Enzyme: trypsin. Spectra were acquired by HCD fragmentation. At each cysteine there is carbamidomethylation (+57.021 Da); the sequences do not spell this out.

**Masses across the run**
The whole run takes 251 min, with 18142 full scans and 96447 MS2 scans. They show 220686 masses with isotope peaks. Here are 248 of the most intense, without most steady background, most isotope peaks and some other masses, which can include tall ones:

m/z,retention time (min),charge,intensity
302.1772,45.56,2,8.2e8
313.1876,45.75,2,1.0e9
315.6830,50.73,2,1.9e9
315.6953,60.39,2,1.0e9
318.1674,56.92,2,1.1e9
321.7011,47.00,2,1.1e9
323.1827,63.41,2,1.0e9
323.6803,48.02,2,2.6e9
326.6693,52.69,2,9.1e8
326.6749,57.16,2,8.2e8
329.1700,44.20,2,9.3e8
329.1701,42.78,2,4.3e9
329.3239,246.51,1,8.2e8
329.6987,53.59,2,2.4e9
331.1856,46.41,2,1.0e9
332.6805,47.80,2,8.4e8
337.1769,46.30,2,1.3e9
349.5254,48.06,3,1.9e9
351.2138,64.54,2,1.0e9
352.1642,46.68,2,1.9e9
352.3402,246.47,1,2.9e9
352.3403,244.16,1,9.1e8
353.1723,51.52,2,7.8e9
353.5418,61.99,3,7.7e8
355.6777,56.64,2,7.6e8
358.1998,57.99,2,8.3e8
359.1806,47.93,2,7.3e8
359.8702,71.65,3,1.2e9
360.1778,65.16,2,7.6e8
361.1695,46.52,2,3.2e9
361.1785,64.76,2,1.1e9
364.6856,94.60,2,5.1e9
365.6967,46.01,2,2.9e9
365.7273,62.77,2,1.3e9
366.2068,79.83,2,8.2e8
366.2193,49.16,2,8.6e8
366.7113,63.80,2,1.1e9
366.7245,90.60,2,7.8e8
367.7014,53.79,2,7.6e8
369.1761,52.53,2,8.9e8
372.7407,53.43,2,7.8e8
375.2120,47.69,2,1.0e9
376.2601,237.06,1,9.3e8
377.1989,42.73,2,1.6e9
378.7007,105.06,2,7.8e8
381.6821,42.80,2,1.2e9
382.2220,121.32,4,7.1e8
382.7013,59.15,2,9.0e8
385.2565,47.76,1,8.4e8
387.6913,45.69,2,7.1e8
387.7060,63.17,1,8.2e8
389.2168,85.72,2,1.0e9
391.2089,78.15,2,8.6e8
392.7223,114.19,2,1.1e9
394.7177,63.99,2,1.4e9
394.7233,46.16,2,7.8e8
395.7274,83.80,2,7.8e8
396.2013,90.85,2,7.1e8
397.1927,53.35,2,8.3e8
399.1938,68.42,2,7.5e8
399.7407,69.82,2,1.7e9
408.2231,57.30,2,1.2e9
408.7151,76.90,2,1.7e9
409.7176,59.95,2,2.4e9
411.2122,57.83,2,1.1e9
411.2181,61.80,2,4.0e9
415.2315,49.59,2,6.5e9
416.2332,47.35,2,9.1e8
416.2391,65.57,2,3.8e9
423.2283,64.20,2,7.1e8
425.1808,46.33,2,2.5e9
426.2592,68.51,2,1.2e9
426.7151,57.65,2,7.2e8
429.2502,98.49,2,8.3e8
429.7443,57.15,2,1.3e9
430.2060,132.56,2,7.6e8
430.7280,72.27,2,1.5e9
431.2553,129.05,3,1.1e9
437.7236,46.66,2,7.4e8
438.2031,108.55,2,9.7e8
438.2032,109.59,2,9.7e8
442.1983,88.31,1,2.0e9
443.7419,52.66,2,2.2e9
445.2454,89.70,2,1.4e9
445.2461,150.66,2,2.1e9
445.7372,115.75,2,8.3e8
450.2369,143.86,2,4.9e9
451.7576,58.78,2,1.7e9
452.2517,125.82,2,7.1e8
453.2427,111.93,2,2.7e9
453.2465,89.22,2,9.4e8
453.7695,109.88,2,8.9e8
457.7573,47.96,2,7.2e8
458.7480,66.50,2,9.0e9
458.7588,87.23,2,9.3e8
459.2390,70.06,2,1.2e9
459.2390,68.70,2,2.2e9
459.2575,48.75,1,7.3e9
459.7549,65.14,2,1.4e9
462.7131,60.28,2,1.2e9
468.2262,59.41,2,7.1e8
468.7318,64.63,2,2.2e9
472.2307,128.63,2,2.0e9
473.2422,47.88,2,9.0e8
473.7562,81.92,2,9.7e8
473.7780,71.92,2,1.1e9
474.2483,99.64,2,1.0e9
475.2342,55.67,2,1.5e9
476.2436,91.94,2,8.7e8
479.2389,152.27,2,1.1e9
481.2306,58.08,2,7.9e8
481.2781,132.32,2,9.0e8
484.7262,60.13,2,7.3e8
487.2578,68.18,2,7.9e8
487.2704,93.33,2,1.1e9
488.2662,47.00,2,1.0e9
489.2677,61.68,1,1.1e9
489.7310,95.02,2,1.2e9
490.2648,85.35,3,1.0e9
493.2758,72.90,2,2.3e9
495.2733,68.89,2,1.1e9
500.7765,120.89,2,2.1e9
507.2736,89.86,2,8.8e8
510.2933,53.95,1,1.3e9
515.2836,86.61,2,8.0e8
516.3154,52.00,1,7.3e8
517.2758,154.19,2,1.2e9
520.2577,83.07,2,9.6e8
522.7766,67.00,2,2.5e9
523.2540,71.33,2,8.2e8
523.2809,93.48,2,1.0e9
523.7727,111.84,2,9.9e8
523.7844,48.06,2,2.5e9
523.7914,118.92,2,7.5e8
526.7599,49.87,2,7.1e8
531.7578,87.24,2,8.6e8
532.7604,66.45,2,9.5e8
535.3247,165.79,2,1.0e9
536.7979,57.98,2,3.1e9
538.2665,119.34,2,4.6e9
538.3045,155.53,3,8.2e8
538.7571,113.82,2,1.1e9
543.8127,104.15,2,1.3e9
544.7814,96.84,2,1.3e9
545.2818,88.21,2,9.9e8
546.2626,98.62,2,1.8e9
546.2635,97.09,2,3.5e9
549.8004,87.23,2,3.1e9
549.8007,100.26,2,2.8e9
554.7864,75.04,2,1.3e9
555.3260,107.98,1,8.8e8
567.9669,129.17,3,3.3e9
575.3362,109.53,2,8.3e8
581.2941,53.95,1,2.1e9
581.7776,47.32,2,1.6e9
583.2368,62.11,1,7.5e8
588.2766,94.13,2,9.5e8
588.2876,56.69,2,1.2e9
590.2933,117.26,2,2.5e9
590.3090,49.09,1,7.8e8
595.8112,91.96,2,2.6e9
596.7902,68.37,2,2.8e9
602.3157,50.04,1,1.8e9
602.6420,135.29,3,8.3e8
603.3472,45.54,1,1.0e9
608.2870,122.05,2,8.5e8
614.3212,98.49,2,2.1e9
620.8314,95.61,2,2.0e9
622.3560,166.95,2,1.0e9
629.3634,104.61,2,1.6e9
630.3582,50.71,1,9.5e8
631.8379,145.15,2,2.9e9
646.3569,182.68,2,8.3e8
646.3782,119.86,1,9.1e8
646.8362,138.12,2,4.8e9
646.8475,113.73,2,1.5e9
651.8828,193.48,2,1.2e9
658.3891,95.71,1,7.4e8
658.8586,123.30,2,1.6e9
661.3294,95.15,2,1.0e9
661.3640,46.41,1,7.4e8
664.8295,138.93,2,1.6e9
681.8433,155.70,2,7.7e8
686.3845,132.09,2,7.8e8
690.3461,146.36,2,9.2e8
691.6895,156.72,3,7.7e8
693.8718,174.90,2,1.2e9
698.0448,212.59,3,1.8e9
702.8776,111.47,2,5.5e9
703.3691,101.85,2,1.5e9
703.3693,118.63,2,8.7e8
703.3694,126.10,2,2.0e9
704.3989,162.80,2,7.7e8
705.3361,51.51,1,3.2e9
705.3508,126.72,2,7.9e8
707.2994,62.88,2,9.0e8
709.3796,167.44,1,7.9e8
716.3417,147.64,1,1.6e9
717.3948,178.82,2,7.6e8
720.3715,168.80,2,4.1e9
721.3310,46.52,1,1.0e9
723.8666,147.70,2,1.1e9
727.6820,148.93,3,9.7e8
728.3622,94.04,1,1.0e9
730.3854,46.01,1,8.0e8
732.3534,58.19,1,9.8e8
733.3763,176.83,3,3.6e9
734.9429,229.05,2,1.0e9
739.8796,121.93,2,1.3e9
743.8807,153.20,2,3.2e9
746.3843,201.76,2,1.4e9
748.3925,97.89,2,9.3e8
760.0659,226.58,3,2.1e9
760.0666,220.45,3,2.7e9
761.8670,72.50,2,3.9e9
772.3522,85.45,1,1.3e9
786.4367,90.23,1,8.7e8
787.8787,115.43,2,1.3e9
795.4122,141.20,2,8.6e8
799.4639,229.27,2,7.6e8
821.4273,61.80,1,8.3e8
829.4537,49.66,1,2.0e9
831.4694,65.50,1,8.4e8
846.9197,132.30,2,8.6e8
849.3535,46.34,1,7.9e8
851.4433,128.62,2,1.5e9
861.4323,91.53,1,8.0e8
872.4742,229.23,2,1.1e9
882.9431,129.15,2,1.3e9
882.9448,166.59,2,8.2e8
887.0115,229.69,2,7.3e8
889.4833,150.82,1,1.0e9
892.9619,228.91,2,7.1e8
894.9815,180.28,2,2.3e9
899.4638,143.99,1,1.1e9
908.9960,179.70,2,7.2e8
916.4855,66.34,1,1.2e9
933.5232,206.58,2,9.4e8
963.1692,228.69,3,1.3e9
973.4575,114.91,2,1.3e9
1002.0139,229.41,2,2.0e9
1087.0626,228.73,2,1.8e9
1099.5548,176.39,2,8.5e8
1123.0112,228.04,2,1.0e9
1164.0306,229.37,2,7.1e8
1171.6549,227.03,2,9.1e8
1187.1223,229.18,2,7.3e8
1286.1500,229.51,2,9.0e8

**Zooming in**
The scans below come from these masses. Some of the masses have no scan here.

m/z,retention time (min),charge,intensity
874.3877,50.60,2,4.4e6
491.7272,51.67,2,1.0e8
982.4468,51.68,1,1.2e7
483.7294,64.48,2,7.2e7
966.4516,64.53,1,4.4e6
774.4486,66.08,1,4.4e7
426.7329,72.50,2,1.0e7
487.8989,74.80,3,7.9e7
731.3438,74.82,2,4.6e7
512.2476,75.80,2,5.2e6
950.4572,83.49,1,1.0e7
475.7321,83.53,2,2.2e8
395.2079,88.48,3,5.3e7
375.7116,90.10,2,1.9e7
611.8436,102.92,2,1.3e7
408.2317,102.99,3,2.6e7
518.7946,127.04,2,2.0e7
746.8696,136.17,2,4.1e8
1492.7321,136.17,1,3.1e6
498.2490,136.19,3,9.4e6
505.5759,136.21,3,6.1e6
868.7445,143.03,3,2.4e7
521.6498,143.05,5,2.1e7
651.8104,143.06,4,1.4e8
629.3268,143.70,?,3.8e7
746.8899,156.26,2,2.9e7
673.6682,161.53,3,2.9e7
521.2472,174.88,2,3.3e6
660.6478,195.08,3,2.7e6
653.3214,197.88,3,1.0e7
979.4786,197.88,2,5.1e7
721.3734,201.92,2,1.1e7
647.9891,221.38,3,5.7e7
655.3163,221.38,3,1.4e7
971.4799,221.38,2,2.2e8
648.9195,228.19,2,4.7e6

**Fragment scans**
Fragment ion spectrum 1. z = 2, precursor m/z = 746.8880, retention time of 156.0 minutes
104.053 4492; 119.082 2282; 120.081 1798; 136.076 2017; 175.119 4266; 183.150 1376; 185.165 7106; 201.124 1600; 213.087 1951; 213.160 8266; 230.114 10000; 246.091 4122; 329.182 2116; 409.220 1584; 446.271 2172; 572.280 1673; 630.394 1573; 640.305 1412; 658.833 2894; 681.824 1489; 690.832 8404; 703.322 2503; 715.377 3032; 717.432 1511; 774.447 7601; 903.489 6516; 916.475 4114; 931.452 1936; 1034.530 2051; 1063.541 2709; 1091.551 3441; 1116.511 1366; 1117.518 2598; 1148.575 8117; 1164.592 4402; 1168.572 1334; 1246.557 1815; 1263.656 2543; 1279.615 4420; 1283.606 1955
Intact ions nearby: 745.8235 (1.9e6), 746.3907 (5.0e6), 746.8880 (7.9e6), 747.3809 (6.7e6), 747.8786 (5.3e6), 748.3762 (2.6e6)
Proposed peptides:
  TQVTFGDVAGIEGAK, probability 0.90
Fragment ions:
230.11	b2
1164.59	y12
916.48	y10
1063.54	y11
1263.66	y13
329.18	b3
213.09	b2-NH3
120.08	imm F
201.12	y2-NH3

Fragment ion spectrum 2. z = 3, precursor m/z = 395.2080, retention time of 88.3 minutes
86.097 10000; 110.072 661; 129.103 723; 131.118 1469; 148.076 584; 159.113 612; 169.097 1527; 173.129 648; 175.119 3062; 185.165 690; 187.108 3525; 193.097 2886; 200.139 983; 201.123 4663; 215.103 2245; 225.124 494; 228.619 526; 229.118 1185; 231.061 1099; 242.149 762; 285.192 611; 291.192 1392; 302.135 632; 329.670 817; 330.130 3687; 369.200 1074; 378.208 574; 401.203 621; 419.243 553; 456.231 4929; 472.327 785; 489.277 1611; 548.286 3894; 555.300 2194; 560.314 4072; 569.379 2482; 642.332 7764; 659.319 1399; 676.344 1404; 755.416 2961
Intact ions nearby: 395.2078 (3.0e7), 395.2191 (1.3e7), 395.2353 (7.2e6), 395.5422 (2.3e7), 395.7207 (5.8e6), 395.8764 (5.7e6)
Proposed peptides:
  VDDVISVSGHR, probability 0.99
Fragment ions:
86.10	imm L/I
642.33	y6
456.23	y4
201.12	int(IS)
330.13	b3
187.11	a2
175.12	y1
755.42	y7
215.10	b2
555.30	y5
231.06	int(DD)
369.20	y3
110.07	imm H
173.13	int(IS-CO)
302.14	a3
378.21	y7^2+
228.62	y4^2+

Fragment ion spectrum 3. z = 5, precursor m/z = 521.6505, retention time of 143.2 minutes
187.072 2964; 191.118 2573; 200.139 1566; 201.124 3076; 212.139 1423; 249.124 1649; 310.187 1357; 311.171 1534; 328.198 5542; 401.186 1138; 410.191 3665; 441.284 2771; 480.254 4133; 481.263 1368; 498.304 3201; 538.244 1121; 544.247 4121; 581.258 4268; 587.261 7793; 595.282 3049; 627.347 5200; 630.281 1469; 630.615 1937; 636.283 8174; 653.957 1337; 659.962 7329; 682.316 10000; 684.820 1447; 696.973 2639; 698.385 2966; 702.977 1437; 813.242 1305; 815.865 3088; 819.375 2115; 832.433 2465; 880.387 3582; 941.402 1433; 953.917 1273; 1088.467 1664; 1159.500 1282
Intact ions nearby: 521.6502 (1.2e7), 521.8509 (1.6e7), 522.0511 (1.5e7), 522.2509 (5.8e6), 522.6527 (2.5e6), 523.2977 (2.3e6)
Proposed peptides:
  KAQLGEAFEFDRETYHSDGTFR, probability 0.99
Fragment ions:
682.32	y6
636.28	y15^3+
587.26	y14^3+
659.96	y16^3+
328.20	b3
627.35	b6
480.25	y4
544.25	y13^3+
410.19	y7^2+
880.39	y14^2+
498.30	b5
815.87	y13^2+
595.28	y5
698.39	b7
187.07	int(GE)
441.28	b4
819.38	y7
249.12	int(TF)
200.14	b2
311.17	b3-NH3
684.82	y11^2+
702.98	y17^3+
212.14	b4-H2O^2+
310.19	b3-H2O
953.92	y15^2+
401.19	y7-H2O^2+

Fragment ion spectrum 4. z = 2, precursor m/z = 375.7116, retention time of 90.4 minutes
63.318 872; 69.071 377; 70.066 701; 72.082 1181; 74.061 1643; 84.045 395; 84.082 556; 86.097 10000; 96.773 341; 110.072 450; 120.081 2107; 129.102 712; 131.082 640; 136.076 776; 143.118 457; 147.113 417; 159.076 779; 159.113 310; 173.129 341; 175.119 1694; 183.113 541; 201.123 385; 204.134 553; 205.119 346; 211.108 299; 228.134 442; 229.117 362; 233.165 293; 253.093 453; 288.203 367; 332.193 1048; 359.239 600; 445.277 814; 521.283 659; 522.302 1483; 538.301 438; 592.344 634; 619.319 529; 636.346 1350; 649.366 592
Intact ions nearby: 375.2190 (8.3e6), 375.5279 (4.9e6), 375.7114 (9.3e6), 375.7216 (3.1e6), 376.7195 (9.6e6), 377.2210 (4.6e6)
Proposed peptides:
  TGFLGAGK, probability 0.99
Fragment ions:
86.10	imm L/I
120.08	imm F
74.06	a1
332.19	y4
445.28	y5
159.08	b2
129.10	y1-H2O
131.08	a2
592.34	y6
649.37	y7
84.08	imm K-NH3
204.13	y2
147.11	y1

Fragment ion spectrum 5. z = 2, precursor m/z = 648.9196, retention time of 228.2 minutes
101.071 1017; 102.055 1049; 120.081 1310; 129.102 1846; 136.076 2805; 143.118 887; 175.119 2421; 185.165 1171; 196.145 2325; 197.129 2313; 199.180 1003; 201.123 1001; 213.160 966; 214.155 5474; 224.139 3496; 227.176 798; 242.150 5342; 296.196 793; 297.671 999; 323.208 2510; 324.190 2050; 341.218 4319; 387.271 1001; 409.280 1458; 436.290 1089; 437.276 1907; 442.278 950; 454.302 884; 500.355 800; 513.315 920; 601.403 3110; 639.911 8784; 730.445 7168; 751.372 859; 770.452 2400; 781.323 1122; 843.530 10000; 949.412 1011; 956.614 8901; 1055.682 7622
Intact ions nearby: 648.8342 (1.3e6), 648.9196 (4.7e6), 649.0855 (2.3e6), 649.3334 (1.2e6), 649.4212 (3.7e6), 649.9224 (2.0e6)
Proposed peptides:
  QLVILETLLVR, probability 0.99
Fragment ions:
843.53	y7
956.61	y8
639.91	precursor-H2O^2+
1055.68	y9
730.45	y6
214.16	a2
242.15	b2
341.22	b3
224.14	b2-H2O
601.40	y5
323.21	b3-H2O
175.12	y1
324.19	b3-NH3
437.28	b4-NH3
185.17	int(LV-CO)
436.29	b4-H2O
102.06	imm E
101.07	a1
199.18	int(IL-CO)
387.27	y3
213.16	int(LV)
454.30	b4
500.36	y4
227.18	int(IL)

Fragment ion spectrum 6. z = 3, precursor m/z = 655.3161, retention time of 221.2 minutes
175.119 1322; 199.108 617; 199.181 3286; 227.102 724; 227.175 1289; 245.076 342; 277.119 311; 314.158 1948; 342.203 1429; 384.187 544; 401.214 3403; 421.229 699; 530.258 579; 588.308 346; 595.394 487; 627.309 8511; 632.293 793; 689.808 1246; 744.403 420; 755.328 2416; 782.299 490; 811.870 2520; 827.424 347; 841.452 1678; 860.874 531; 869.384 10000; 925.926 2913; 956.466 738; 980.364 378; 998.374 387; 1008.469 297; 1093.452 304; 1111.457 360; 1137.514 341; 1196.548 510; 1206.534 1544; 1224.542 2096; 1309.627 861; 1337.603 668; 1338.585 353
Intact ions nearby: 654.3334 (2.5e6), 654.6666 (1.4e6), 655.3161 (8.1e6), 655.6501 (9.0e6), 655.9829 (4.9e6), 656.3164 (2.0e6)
Proposed peptides:
  ILDLMDAVDESIPEPER with a sodium ion in place of a proton (+21.982 Da) (unlocalised), probability 0.90
Fragment ions:
869.38	y15^2+
627.31	y5
401.21	y3
199.18	a2
925.93	y16^2+
811.87	y14^2+
755.33	y13^2+
1224.54	b11
314.16	y5^2+
1206.53	b11-H2O
342.20	b3
175.12	y1
227.18	b2
689.81	y12^2+
956.47	y8
227.10	int(PE)
199.11	int(PE-CO)
530.26	y4
384.19	y3-NH3
860.87	y15-NH3^2+
1196.55	a11
827.42	y7
245.08	int(DE)
1137.51	b10
1008.47	b9

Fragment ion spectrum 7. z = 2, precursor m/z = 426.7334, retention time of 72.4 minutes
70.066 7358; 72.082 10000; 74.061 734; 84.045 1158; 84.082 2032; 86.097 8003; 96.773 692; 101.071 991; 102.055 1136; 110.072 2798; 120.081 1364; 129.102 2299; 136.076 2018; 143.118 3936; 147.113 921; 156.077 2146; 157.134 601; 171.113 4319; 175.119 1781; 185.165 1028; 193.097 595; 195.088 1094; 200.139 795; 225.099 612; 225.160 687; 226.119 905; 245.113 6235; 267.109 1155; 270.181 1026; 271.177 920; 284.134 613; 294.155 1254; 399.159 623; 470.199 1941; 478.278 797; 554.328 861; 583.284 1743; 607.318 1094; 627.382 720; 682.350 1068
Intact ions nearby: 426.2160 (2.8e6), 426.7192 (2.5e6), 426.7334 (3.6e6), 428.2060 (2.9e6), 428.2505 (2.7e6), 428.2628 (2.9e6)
Proposed peptides:
  VAVLADQH, probability 0.99
Fragment ions:
72.08	imm V
86.10	imm L/I
171.11	b2
143.12	a2
110.07	imm H
156.08	y1
470.20	y4
583.28	y5
84.05	imm Q-NH3
267.11	y2-NH3
682.35	y6
270.18	b3
101.07	imm Q
399.16	y3
284.13	y2

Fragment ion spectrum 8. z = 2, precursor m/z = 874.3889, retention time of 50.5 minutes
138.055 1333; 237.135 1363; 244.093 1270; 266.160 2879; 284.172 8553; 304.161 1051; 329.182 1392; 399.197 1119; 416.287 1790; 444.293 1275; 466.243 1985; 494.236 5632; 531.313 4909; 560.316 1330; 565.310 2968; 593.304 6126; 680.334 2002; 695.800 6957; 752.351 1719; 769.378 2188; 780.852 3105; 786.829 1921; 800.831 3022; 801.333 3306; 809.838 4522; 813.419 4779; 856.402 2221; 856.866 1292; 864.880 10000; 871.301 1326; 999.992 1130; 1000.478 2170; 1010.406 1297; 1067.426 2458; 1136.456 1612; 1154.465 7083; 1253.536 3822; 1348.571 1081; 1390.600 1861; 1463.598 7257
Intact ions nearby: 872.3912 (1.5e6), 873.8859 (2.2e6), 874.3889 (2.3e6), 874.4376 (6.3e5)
Proposed peptides:
  GEGIHVSGHGCQEDHK selected as M+1, probability 0.99
Fragment ions:
864.88	precursor-H2O^2+
284.17	y2
1463.60	b14
1154.47	y10
695.80	y12^2+
593.30	b6
494.24	b5
1253.54	y11
801.33	b15^2+ isotope
780.85	y14^2+
800.83	b15^2+
565.31	a6
266.16	y2-H2O
1067.43	y9
856.40	b9-H2O
680.33	b7
466.24	a5
1390.60	y12
1136.46	y10-H2O
237.14	int(HV)
1010.41	y8
244.09	b3
399.20	y3
1348.57	b13

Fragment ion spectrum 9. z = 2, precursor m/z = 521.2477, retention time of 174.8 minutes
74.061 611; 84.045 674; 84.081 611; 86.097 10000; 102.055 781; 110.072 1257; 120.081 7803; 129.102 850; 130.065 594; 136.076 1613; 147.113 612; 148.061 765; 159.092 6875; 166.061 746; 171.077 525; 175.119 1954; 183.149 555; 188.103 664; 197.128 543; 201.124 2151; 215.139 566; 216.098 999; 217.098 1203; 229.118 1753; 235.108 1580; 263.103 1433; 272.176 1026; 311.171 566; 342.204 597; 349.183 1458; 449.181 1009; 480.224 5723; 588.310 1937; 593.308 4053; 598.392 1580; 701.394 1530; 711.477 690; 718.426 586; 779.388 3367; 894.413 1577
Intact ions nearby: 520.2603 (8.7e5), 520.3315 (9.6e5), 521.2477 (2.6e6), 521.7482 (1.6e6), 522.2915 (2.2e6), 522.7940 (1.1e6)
Proposed peptides:
  FDWLMSSR, probability 0.99
Fragment ions:
86.10	imm L/I
120.08	imm F
159.09	imm W
480.22	y4
593.31	y5
779.39	y6
175.12	y1
235.11	a2
894.41	y7
349.18	y3
263.10	b2
449.18	b3

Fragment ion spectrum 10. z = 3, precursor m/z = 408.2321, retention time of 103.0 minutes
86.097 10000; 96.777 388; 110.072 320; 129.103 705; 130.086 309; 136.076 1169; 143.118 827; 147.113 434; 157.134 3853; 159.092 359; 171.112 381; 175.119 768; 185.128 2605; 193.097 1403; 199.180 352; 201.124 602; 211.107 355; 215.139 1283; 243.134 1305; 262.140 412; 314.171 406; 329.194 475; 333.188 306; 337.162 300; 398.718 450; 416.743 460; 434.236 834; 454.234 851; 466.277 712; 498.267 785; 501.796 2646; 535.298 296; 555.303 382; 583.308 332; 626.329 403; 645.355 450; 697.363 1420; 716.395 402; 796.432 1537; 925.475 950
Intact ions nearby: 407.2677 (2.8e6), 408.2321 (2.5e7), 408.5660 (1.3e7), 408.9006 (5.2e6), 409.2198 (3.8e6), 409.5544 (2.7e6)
Proposed peptides:
  IALEVAQHVDK, probability 0.99
Fragment ions:
86.10	imm L/I
157.13	a2
185.13	b2
796.43	y7
697.36	y6
243.13	int(LE)
215.14	int(LE-CO)
925.48	y8
454.23	y8-H2O^2+
143.12	int(VA-CO)
498.27	y4
129.10	y1-H2O
398.72	y7^2+
147.11	y1
262.14	y2
314.17	int(ALE)
626.33	y5
555.30	y10^2+
171.11	int(VA)
110.07	imm H
130.09	y1-NH3
337.16	int(AQH)

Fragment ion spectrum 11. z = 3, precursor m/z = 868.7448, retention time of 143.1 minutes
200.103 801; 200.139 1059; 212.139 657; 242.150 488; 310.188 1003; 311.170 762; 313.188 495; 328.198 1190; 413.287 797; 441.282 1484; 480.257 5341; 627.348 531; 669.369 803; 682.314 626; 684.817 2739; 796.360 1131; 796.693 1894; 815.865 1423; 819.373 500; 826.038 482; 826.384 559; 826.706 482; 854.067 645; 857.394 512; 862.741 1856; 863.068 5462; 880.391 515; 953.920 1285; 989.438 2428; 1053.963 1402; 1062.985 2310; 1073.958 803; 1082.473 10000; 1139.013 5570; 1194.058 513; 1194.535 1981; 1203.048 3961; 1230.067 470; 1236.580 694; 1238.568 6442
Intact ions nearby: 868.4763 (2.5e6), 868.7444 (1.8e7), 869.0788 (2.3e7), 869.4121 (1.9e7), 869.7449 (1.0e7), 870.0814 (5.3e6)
The same neutral mass as scan 3, at another charge and at about the same time. Shared peaks include scan 3's b6, y4, y6, y7, y11^2+, y13^2+, y14^2+ and y15^2+.
Proposed peptides:
  KAQLGEAFEFDRETYHSDGTFR, probability 0.99
Fragment ions:
1082.47	y18^2+
1238.57	y21^2+
1139.01	y19^2+
863.07	precursor-NH3^3+
480.26	y4
1203.05	y20^2+
684.82	y11^2+
989.44	y16^2+
1062.99	b18^2+
862.74	precursor-H2O^3+
441.28	b4
815.87	y13^2+
1053.96	y17^2+
953.92	y15^2+
328.20	b3
200.14	b2
310.19	b3-H2O
1073.96	y18-NH3^2+
200.10	int(AQ)
413.29	a4
311.17	b3-NH3
1236.58	b11
212.14	b4-H2O^2+
682.31	y6
627.35	b6
880.39	y14^2+
819.37	y7
313.19	int(AQL)
242.15	int(QL)
826.04	y21^3+

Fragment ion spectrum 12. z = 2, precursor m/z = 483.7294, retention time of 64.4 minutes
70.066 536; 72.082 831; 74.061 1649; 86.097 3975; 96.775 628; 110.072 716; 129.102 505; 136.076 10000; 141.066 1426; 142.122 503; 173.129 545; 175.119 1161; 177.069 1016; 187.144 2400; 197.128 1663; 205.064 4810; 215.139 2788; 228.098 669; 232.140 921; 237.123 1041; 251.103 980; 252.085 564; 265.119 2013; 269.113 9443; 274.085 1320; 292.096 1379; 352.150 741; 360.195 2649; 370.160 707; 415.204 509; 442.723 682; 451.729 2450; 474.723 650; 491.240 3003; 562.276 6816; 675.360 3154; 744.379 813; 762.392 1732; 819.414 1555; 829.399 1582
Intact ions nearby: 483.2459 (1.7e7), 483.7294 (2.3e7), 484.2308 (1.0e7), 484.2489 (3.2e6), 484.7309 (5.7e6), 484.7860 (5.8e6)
Proposed peptides:
  M[Oxidation]GSIAMQGR, probability 0.99
Fragment ions:
562.28	y5
205.06	b2
86.10	imm L/I
675.36	y6
491.24	y4
360.20	y3
451.73	precursor-CH4SO^2+
762.39	y7
819.41	y8
141.07	b2-CH4SO
292.10	b3
274.09	b3-H2O
175.12	y1
177.07	a2
232.14	y2
744.38	y7-H2O
228.10	b3-CH4SO
474.72	precursor-H2O^2+

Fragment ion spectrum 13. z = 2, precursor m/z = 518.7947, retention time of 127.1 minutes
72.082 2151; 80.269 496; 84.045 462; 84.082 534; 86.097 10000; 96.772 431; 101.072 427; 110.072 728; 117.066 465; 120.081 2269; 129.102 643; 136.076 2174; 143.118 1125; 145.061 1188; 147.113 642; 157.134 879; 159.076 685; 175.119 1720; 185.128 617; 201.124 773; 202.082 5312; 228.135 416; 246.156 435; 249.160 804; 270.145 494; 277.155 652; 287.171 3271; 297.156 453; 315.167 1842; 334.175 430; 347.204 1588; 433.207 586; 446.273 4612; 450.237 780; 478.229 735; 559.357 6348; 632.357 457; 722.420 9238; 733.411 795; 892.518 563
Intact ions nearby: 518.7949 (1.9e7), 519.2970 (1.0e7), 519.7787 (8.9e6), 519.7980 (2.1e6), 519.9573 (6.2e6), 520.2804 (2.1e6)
Proposed peptides:
  SGGLYIVTAR, probability 0.99
Fragment ions:
86.10	imm L/I
722.42	y6
559.36	y5
202.08	b3
446.27	y4
287.17	a4
136.08	imm Y
72.08	imm V
315.17	b4
175.12	y1
347.20	y3
145.06	b2
249.16	int(LY-CO)
450.24	a5
201.12	int(VT)
478.23	b5
277.16	int(LY)
892.52	y8
117.07	a2
297.16	b4-H2O
246.16	y2
334.18	int(GLY)
228.14	int(GGL)

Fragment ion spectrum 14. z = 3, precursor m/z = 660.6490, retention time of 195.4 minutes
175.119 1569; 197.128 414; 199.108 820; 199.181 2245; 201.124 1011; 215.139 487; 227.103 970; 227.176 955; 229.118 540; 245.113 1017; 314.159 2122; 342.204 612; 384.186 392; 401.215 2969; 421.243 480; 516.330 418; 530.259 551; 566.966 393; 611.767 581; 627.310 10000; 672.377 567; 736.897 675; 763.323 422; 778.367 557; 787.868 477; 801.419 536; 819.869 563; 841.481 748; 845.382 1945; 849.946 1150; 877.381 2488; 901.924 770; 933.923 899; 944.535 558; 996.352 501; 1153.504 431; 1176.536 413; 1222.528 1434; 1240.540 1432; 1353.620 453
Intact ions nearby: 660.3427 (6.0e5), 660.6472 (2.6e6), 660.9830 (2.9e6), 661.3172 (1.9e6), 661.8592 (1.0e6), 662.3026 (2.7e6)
Against scan 6, the neutral mass is about 16.00 Da heavier. Shared peaks include scan 6's b2, b3, y1, y3, y4, y5 and y5^2+. Moved by the same mass, divided by the ion's charge: scan 6's b10 to 1153.50, b11 to 1240.54, y13^2+ to 763.32, y14^2+ to 819.87, y15^2+ to 877.38.
Proposed peptides:
  ILDLM[Oxidation]DAVDESIPEPER + a sodium ion in place of a proton (+21.982 Da) (site open), probability 0.90
Fragment ions:
627.31	y5
401.22	y3
877.38	y15^2+
199.18	a2
314.16	y5^2+
845.38	y15-CH4SO^2+
175.12	y1
1222.53	b11-H2O
1240.54	b11
201.12	int(SI)
227.10	int(PE)
227.18	b2
933.92	y16^2+
199.11	int(PE-CO)
901.92	y16-CH4SO^2+
342.20	b3
819.87	y14^2+
530.26	y4
229.12	int(LD)
787.87	y14-CH4SO^2+
1353.62	b12
1153.50	b10
763.32	y13^2+
1176.54	b11-CH4SO
384.19	y3-NH3

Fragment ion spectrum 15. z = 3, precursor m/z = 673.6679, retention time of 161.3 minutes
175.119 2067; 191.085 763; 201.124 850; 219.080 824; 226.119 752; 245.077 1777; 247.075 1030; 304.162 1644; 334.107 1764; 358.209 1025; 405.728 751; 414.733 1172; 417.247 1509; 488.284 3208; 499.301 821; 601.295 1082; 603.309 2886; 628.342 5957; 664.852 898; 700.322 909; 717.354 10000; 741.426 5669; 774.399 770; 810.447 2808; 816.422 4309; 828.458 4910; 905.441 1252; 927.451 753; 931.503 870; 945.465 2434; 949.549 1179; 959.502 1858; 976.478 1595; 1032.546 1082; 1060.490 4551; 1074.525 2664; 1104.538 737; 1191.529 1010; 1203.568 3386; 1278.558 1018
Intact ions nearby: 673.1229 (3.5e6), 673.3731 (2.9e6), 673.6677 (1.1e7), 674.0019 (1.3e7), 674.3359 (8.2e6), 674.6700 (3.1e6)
Proposed peptides: no confident match

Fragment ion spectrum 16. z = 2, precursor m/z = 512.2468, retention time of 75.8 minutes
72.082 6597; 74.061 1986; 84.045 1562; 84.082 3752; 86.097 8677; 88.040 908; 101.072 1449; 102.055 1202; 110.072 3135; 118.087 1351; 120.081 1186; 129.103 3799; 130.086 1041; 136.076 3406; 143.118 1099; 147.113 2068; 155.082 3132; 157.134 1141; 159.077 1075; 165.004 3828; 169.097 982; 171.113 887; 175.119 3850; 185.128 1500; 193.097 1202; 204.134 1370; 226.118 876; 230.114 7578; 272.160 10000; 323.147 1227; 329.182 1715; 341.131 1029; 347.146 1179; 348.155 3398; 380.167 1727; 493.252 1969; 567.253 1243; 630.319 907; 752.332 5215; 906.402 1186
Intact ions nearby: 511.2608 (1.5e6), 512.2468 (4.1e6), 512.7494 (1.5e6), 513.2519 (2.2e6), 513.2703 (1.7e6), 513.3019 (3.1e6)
Proposed peptides:
  ANHGISGDPGV, probability 0.99
Fragment ions:
272.16	y3
86.10	imm L/I
72.08	imm V
752.33	b8
110.07	imm H
155.08	int(PG)
493.25	b5
380.17	b4
118.09	y1
323.15	b3
906.40	b10
143.12	int(GI-CO)
88.04	imm D
171.11	int(GI)

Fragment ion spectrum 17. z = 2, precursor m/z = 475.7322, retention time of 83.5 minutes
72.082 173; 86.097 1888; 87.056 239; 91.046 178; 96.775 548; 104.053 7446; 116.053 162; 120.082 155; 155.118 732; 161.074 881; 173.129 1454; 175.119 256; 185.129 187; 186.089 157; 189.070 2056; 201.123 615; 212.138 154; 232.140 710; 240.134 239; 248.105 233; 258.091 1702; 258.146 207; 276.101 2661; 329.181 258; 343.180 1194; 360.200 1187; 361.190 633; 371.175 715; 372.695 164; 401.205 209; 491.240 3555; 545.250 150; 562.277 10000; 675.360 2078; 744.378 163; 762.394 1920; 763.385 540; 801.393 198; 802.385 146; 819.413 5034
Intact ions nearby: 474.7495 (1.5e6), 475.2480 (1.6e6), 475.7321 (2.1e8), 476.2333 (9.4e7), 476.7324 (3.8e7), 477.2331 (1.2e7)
Relative to scan 12, this peptide measures about 15.99 Da lighter. The peaks in common include that scan's y1, y2, y3, y4, y5, y6, y7 and y8. Moved by the same mass: that scan's b2 to 189.07, b3 to 276.10.
Proposed peptides:
  MGSIAMQGR, probability 0.99
Fragment ions:
562.28	y5
104.05	imm M
819.41	y8
491.24	y4
276.10	b3
675.36	y6
189.07	b2
762.39	y7
86.10	imm L/I
258.09	b3-H2O
173.13	int(SI-CO)
360.20	y3
161.07	a2
371.18	b4-H2O
232.14	y2
201.12	int(SI)
329.18	int(GSIA)
175.12	y1
240.13	int(GSI-H2O)
248.11	a3
401.21	y8-H2O^2+
258.15	int(GSI)
185.13	int(IA)
372.70	y7-H2O^2+
744.38	y7-H2O
186.09	int(QG)
545.25	y5-NH3
802.39	y8-NH3

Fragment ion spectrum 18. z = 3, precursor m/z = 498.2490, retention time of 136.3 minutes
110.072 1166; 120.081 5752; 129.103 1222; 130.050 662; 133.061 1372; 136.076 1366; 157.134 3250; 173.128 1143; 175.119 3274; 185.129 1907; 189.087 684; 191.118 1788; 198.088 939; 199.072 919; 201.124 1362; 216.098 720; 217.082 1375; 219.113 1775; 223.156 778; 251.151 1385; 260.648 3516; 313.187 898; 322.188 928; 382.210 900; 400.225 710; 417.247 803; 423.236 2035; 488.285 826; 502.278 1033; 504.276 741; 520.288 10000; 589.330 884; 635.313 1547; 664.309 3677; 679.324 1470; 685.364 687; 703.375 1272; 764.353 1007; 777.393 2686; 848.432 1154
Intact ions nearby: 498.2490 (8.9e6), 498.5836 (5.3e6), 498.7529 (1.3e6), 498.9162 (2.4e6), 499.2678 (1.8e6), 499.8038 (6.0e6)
Proposed peptides:
  ALQSLSEEDPTFR, probability 0.99
Fragment ions:
520.29	y4
120.08	imm F
260.65	y4^2+
175.12	y1
157.13	a2
423.24	y3
185.13	b2
635.31	y5
217.08	int(SE)
201.12	int(SL)
173.13	int(SL-CO)
502.28	y4-H2O
764.35	y6
198.09	int(QS-H2O)
322.19	y2
199.07	int(SE-H2O)
382.21	b4-H2O
313.19	b3
216.10	int(QS)
189.09	int(SE-CO)

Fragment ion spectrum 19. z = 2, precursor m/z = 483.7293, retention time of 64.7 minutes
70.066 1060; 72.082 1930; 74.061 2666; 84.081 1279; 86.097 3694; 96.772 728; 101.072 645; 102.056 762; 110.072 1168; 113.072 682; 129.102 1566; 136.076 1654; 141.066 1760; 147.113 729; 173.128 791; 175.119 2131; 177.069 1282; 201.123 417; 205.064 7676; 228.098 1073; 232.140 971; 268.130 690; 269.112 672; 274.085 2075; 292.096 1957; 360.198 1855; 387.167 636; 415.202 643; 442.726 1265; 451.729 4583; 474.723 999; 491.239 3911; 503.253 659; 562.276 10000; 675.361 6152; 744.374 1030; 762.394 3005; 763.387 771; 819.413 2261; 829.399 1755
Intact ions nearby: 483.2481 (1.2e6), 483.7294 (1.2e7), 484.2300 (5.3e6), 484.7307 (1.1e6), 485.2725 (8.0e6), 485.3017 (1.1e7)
The same precursor as scan 12 and at about the same time. Shared peaks include that scan's y1, y2, y3, y4, y5, y6, y7 and y8.
Proposed peptides:
  M[Oxidation]GSIAMQGR, probability 0.99
Fragment ions:
562.28	y5
205.06	b2
675.36	y6
451.73	precursor-CH4SO^2+
491.24	y4
86.10	imm L/I
762.39	y7
819.41	y8
175.12	y1
274.09	b3-H2O
292.10	b3
360.20	y3
141.07	b2-CH4SO
177.07	a2
228.10	b3-CH4SO
474.72	precursor-H2O^2+
232.14	y2
173.13	int(SI-CO)
101.07	imm Q
387.17	b4-H2O
201.12	int(SI)

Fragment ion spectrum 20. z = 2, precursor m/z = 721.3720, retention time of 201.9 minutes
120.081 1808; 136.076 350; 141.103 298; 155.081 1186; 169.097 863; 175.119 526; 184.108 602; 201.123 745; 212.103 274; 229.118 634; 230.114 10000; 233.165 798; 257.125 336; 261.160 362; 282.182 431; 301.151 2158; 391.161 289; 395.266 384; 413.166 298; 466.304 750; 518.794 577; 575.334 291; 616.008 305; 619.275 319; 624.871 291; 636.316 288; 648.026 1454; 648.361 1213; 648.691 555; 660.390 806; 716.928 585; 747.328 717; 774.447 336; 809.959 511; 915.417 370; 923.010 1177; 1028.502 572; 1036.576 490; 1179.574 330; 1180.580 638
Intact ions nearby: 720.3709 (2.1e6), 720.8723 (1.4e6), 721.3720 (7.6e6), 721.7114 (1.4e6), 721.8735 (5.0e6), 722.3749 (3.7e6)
Proposed peptides:
  DLFDQQPALIAPGG, probability 0.99
Fragment ions:
230.11	y3
301.15	y4
120.08	imm F
155.08	int(PG)
169.10	int(PA)
233.17	int(LF-CO)
466.30	int(PALIA)
201.12	a2
747.33	b6
229.12	b2
1028.50	b9
282.18	int(PAL)
395.27	int(PALI)
915.42	b8
261.16	int(LF)
257.13	int(QQ)
619.28	b5
141.10	int(PA-CO)
391.16	int(FDQ)
212.10	y3-H2O

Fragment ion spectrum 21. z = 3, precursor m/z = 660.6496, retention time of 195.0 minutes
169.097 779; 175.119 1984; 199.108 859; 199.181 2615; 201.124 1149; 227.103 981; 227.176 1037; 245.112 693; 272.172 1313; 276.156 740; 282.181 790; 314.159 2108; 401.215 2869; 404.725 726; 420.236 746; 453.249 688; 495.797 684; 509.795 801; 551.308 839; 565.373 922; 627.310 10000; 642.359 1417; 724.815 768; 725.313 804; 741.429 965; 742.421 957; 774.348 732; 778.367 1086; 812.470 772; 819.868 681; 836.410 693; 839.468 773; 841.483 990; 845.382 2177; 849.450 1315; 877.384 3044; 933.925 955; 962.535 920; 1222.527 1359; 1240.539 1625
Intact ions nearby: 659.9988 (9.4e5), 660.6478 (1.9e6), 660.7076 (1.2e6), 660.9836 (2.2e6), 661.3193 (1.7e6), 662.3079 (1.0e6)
Proposed peptides:
  ILDLM[Oxidation]DAVDESIPEPER with a sodium ion in place of a proton (+21.982 Da) (unlocalised), probability 0.40
  another sequence or form, probability 0.60
Fragment ions:
627.31	y5
877.38	y15^2+
401.22	y3
199.18	a2
845.38	y15-CH4SO^2+
314.16	y5^2+
175.12	y1
1240.54	b11
1222.53	b11-H2O
201.12	int(SI)
227.18	b2
227.10	int(PE)
933.93	y16^2+
199.11	int(PE-CO)
819.87	y14^2+

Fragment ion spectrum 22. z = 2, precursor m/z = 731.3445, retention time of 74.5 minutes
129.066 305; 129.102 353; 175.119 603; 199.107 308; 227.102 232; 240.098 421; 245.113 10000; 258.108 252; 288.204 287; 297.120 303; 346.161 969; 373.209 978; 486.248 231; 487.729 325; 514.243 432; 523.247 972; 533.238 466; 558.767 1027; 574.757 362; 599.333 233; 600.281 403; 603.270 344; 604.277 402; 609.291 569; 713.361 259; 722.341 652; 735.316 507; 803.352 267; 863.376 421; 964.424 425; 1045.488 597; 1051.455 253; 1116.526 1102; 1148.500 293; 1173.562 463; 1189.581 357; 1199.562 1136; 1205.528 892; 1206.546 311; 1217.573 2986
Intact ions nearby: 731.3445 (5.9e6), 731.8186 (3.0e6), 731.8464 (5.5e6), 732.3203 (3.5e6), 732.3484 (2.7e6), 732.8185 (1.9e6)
Proposed peptides:
  KGHYLNCTAATPE, probability 0.99
Fragment ions:
245.11	y2
1217.57	b11
1199.56	b11-H2O
1116.53	b10
558.77	b10^2+
523.25	b9^2+
346.16	y3
722.34	precursor-H2O^2+
1045.49	b9
609.29	b11^2+
514.24	b9-H2O^2+
600.28	b11-H2O^2+
1189.58	a11
487.73	b8^2+
199.11	int(TP)
599.33	b5
227.10	y2-H2O
486.25	b4

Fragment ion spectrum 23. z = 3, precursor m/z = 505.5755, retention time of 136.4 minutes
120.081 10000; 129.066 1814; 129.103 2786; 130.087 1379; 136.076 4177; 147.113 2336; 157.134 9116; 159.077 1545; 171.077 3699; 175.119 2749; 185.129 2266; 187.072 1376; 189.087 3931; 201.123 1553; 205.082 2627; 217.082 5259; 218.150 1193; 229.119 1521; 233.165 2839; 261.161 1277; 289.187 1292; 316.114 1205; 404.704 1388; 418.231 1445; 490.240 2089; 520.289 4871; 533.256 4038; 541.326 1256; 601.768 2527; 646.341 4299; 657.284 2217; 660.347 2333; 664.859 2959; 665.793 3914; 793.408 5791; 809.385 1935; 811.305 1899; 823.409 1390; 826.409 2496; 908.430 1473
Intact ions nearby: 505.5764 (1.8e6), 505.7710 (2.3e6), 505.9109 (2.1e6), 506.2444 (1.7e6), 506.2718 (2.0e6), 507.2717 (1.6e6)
Proposed peptides:
  ALQSLSEEDPTFR with a sodium ion in place of a proton (+21.982 Da); the site is not settled, probability 0.40
  another sequence or form, probability 0.60
Fragment ions:
120.08	imm F
157.13	a2
520.29	y4
665.79	y11^2+
175.12	y1
601.77	y10^2+
185.13	b2

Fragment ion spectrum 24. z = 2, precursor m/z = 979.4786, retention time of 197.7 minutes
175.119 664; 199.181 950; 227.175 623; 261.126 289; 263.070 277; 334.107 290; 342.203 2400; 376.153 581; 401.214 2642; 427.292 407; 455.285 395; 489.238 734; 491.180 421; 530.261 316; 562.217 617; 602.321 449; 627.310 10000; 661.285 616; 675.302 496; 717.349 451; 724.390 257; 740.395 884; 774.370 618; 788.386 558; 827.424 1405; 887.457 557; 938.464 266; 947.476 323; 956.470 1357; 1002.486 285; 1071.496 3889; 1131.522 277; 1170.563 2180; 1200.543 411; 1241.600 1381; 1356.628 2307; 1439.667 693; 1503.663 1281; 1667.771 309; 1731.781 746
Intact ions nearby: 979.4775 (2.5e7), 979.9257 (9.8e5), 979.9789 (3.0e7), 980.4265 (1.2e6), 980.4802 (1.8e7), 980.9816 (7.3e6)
Relative to scan 14, this peptide measures about 21.98 Da lighter. Recurring here: that scan's b2, b3, y1, y3, y4 and y5. Moved by the same mass: that scan's b10 to 1131.52.
Proposed peptides:
  ILDLM[Oxidation]DAVDESIPEPER, probability 0.99
Fragment ions:
627.31	y5
1071.50	y9
401.21	y3
342.20	b3
1356.63	y12
1170.56	y10
827.42	y7
1241.60	y11
956.47	y8
1503.66	y13
199.18	a2
740.40	y6
1731.78	y15
489.24	int(LDLM[Oxidation])
1439.67	y13-CH4SO
175.12	y1
227.18	b2
376.15	int(DLM[Oxidation])
788.39	b7
887.46	b8
717.35	b6
602.32	b5
491.18	int(DLM[Oxidation]D)
1200.54	b11-H2O
427.29	a4
455.29	b4
947.48	precursor-CH4SO^2+
530.26	y4
1667.77	y15-CH4SO
334.11	int(M[Oxidation]DA)
261.13	int(LM[Oxidation])
1002.49	b9
263.07	int(M[Oxidation]D)
1131.52	b10
938.46	y8-H2O
724.39	b7-CH4SO

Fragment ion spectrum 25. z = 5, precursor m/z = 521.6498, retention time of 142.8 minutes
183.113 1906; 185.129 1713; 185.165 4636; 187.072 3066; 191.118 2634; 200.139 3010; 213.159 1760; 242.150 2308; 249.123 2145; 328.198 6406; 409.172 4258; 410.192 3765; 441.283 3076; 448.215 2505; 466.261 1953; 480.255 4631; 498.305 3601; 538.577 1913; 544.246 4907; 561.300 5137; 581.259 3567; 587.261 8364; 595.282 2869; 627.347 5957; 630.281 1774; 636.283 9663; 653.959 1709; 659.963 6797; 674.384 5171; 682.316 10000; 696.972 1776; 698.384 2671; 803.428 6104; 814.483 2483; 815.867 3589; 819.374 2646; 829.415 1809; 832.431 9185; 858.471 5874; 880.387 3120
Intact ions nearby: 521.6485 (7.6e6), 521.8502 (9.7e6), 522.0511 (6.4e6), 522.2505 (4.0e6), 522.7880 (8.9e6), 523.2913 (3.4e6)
The same neutral mass as scan 11, at another charge and at about the same time. Shared peaks include that scan's b3, b4, b6, y4, y6, y7, y13^2+ and y14^2+.
Proposed peptides:
  KAQLGEAFEFDRETYHSDGTFR, probability 0.99
Fragment ions:
682.32	y6
636.28	y15^3+
587.26	y14^3+
659.96	y16^3+
328.20	b3
627.35	b6
544.25	y13^3+
480.26	y4
410.19	y7^2+
498.31	b5
815.87	y13^2+
880.39	y14^2+
441.28	b4
187.07	int(GE)
200.14	b2
595.28	y5
698.38	b7
819.37	y7
242.15	int(QL)
249.12	int(TF)
183.11	b2-NH3

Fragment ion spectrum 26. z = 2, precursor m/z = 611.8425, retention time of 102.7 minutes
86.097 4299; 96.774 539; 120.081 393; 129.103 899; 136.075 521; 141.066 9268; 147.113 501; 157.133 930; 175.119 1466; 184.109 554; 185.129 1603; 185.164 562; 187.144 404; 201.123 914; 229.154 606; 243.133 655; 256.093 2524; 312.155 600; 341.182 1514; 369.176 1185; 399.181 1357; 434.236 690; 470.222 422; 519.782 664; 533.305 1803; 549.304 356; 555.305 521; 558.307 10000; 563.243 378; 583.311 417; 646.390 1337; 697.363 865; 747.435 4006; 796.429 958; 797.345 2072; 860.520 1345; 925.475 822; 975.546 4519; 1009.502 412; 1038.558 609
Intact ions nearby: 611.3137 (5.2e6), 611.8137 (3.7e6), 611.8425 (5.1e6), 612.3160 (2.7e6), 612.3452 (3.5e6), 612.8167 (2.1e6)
The same neutral mass as scan 10, in a different charge state and at about the same time. Recurring here: that scan's b2, y1, y6, y7, y8 and y10^2+.
Proposed peptides:
  IALEVAQHVDK, probability 0.99
Fragment ions:
86.10	imm L/I
185.13	b2
796.43	y7
157.13	a2
129.10	y1-H2O
697.36	y6
925.48	y8
519.78	y9^2+
1038.56	y9
555.31	y10^2+
147.11	y1

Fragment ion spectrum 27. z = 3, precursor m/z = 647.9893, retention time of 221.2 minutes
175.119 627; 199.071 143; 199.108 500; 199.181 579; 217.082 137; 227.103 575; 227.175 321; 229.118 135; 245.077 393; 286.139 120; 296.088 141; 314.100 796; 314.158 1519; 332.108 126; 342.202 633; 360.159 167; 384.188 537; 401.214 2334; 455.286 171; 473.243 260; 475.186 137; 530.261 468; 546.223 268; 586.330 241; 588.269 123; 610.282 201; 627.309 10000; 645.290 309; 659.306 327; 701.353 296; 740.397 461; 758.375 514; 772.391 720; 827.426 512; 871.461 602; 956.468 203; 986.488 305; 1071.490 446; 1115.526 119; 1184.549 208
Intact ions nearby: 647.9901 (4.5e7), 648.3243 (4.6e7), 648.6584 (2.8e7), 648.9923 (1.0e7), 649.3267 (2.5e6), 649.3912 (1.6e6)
Relative to scan 24, the neutral mass is about 16.00 Da lighter. The peaks in common include that scan's y1, y3, y4, y5, y6, y7, y8 and y9. Shifted by that mass: scan 24's b5 to 586.33, b6 to 701.35, b7 to 772.39, b8 to 871.46, b9 to 986.49.
Proposed peptides:
  ILDLMDAVDESIPEPER, probability 0.99
Fragment ions:
627.31	y5
401.21	y3
314.16	y5^2+
314.10	int(DES-H2O)
772.39	b7
342.20	b3
175.12	y1
871.46	b8
199.18	a2
227.10	int(PE)
384.19	y3-NH3
827.43	y7
199.11	int(PE-CO)
530.26	y4
740.40	y6
1071.49	y9
245.08	int(DE)
227.18	b2
986.49	b9
701.35	b6
473.24	int(LDLM)
586.33	b5
1184.55	b11-H2O
956.47	y8
610.28	y5-NH3
455.29	b4
360.16	int(DLM)
199.07	int(ES-H2O)
475.19	int(DLMD)
217.08	int(ES)
229.12	int(LD)
332.11	int(DES)
286.14	int(DAV)
1115.53	b10

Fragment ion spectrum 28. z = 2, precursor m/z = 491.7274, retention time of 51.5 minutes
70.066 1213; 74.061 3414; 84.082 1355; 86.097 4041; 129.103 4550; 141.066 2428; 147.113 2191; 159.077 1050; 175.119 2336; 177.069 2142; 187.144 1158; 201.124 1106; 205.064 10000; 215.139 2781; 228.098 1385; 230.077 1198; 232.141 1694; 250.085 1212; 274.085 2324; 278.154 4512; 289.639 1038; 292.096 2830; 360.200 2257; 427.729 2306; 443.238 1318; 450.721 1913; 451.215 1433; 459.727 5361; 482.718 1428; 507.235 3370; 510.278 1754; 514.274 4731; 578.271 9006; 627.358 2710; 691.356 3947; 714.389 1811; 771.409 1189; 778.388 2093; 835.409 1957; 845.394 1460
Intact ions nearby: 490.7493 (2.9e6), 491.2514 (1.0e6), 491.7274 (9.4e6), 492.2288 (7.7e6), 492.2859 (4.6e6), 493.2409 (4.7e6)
Relative to scan 12, this peptide measures about 16.00 Da heavier. Shared peaks include scan 12's b2, b3, y1, y2 and y3. Shifted by that mass: scan 12's y4 to 507.24, y5 to 578.27, y6 to 691.36, y7 to 778.39, y8 to 835.41.
Proposed peptides:
  M[Oxidation]GSIAM[Oxidation]QGR, probability 0.99
Fragment ions:
205.06	b2
578.27	y5
459.73	precursor-CH4SO^2+
514.27	y5-CH4SO
86.10	imm L/I
691.36	y6
507.24	y4
292.10	b3
627.36	y6-CH4SO
141.07	b2-CH4SO
175.12	y1
274.09	b3-H2O
360.20	y3
177.07	a2
778.39	y7
835.41	y8
714.39	y7-CH4SO
232.14	y2
482.72	precursor-H2O^2+
228.10	b3-CH4SO
443.24	y4-CH4SO
771.41	y8-CH4SO
201.12	int(SI)
289.64	y5^2+

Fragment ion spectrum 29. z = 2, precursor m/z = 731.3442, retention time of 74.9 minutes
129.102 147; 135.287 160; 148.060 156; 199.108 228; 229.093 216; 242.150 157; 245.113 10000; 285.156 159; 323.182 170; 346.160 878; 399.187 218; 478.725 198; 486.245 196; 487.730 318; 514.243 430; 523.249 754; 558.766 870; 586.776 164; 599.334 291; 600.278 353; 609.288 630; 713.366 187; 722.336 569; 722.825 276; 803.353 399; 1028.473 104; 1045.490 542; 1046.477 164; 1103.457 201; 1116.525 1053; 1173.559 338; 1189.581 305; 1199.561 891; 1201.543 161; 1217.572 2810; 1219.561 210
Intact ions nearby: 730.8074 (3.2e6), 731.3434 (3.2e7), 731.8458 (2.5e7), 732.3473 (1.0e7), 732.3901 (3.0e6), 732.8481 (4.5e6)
Same precursor as scan 22 and at about the same time. Recurring here: scan 22's b9, b9^2+, b10, b10^2+, b11, b11^2+, y2 and y3.
Proposed peptides:
  KGHYLNCTAATPE, probability 0.99
Fragment ions:
245.11	y2
1217.57	b11
1116.53	b10
1199.56	b11-H2O
346.16	y3
558.77	b10^2+
523.25	b9^2+
609.29	b11^2+
722.34	precursor-H2O^2+
1045.49	b9
514.24	b9-H2O^2+
600.28	b11-H2O^2+
487.73	b8^2+
1189.58	a11
599.33	b5
722.83	precursor-NH3^2+
199.11	int(TP)
399.19	y4-H2O
478.73	b8-H2O^2+
486.25	b4
713.37	b6
323.18	b3
148.06	y1
1028.47	b9-NH3

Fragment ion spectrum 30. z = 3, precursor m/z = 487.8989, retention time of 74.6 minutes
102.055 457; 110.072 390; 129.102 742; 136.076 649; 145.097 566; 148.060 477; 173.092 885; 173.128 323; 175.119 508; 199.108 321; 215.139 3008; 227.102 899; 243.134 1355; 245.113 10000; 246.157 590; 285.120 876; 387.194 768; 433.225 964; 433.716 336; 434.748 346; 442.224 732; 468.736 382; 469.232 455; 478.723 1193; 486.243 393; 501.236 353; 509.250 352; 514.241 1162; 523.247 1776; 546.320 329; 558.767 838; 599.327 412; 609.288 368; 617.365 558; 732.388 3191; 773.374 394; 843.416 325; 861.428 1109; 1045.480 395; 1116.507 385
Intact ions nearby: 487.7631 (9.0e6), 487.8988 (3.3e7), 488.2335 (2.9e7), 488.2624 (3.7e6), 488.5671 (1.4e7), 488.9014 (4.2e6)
The same neutral mass as scan 22, at another charge and at about the same time. Recurring here: scan 22's b4, b5, b9, b9^2+, b10, b10^2+, b11^2+ and y2.
Proposed peptides:
  KGHYLNCTAATPE, probability 0.99
Fragment ions:
245.11	y2
523.25	b9^2+
478.72	b8-H2O^2+
514.24	b9-H2O^2+
227.10	y2-H2O
173.09	int(TA)
558.77	b10^2+
136.08	imm Y
145.10	int(TA-CO)
148.06	y1
102.06	imm E
599.33	b5
1045.48	b9
486.24	b4
110.07	imm H
1116.51	b10
609.29	b11^2+
199.11	int(TP)

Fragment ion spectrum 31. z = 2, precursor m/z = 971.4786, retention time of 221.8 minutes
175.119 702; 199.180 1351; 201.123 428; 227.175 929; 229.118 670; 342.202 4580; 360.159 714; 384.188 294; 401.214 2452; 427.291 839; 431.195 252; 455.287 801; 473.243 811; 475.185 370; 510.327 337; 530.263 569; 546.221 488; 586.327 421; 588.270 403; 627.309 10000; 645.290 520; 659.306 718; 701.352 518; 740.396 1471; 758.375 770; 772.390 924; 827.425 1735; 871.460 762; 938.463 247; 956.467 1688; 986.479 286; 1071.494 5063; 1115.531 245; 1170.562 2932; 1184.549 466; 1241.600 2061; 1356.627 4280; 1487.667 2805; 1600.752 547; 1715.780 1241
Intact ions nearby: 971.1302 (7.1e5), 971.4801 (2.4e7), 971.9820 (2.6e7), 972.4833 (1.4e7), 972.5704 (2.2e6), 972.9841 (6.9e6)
The same neutral mass as scan 27, at another charge. Shared peaks include that scan's b10, y1, y3, y5, y6, y7, y8 and y9.
Proposed peptides:
  ILDLMDAVDESIPEPER, probability 0.99
Fragment ions:
627.31	y5
1071.49	y9
342.20	b3
1356.63	y12
1170.56	y10
1487.67	y13
401.21	y3
1241.60	y11
827.43	y7
956.47	y8
740.40	y6
199.18	a2
1715.78	y15
227.18	b2
772.39	b7
427.29	a4
473.24	int(LDLM)
455.29	b4
871.46	b8
360.16	int(DLM)
175.12	y1
229.12	int(LD)
1600.75	y14
701.35	b6
1184.55	b11-H2O
201.12	int(SI)
586.33	b5
475.19	int(DLMD)
384.19	y3-NH3
986.48	b9
431.20	int(LMDA)
938.46	y8-H2O
1115.53	b10

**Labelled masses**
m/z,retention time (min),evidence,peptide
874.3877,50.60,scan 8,GEGIHVSGHGCQEDHK selected as M+1
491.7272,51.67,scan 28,M[Oxidation]GSIAM[Oxidation]QGR
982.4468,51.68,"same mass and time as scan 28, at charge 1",M[Oxidation]GSIAM[Oxidation]QGR
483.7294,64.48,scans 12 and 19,M[Oxidation]GSIAMQGR
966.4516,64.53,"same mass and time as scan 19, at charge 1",M[Oxidation]GSIAMQGR
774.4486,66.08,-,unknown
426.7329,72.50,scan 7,VAVLADQH
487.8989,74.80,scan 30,KGHYLNCTAATPE
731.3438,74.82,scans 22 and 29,KGHYLNCTAATPE
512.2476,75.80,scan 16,ANHGISGDPGV
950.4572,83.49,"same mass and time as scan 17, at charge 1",MGSIAMQGR
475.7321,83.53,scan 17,MGSIAMQGR
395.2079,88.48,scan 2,VDDVISVSGHR
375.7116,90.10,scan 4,TGFLGAGK
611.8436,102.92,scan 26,IALEVAQHVDK
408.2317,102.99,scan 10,IALEVAQHVDK
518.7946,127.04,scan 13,SGGLYIVTAR
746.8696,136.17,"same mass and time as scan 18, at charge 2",ALQSLSEEDPTFR
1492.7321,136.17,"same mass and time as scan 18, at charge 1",ALQSLSEEDPTFR
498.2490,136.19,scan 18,ALQSLSEEDPTFR
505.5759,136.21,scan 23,ALQSLSEEDPTFR + a sodium ion in place of a proton (+21.982 Da) (site open) (only a guess)
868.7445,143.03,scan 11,KAQLGEAFEFDRETYHSDGTFR
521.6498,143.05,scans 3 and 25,KAQLGEAFEFDRETYHSDGTFR
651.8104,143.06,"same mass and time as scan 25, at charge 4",KAQLGEAFEFDRETYHSDGTFR
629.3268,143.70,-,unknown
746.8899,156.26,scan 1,TQVTFGDVAGIEGAK
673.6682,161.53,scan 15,unknown
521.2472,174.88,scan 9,FDWLMSSR
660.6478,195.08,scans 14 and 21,ILDLM[Oxidation]DAVDESIPEPER with a sodium ion in place of a proton (+21.982 Da); the site is not settled
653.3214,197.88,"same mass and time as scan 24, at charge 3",ILDLM[Oxidation]DAVDESIPEPER
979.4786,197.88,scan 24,ILDLM[Oxidation]DAVDESIPEPER
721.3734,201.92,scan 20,DLFDQQPALIAPGG
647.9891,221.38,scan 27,ILDLMDAVDESIPEPER
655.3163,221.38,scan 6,"ILDLMDAVDESIPEPER, carrying a sodium ion in place of a proton (+21.982 Da) at an undetermined site"
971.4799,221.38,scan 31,ILDLMDAVDESIPEPER
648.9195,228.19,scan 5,QLVILETLLVR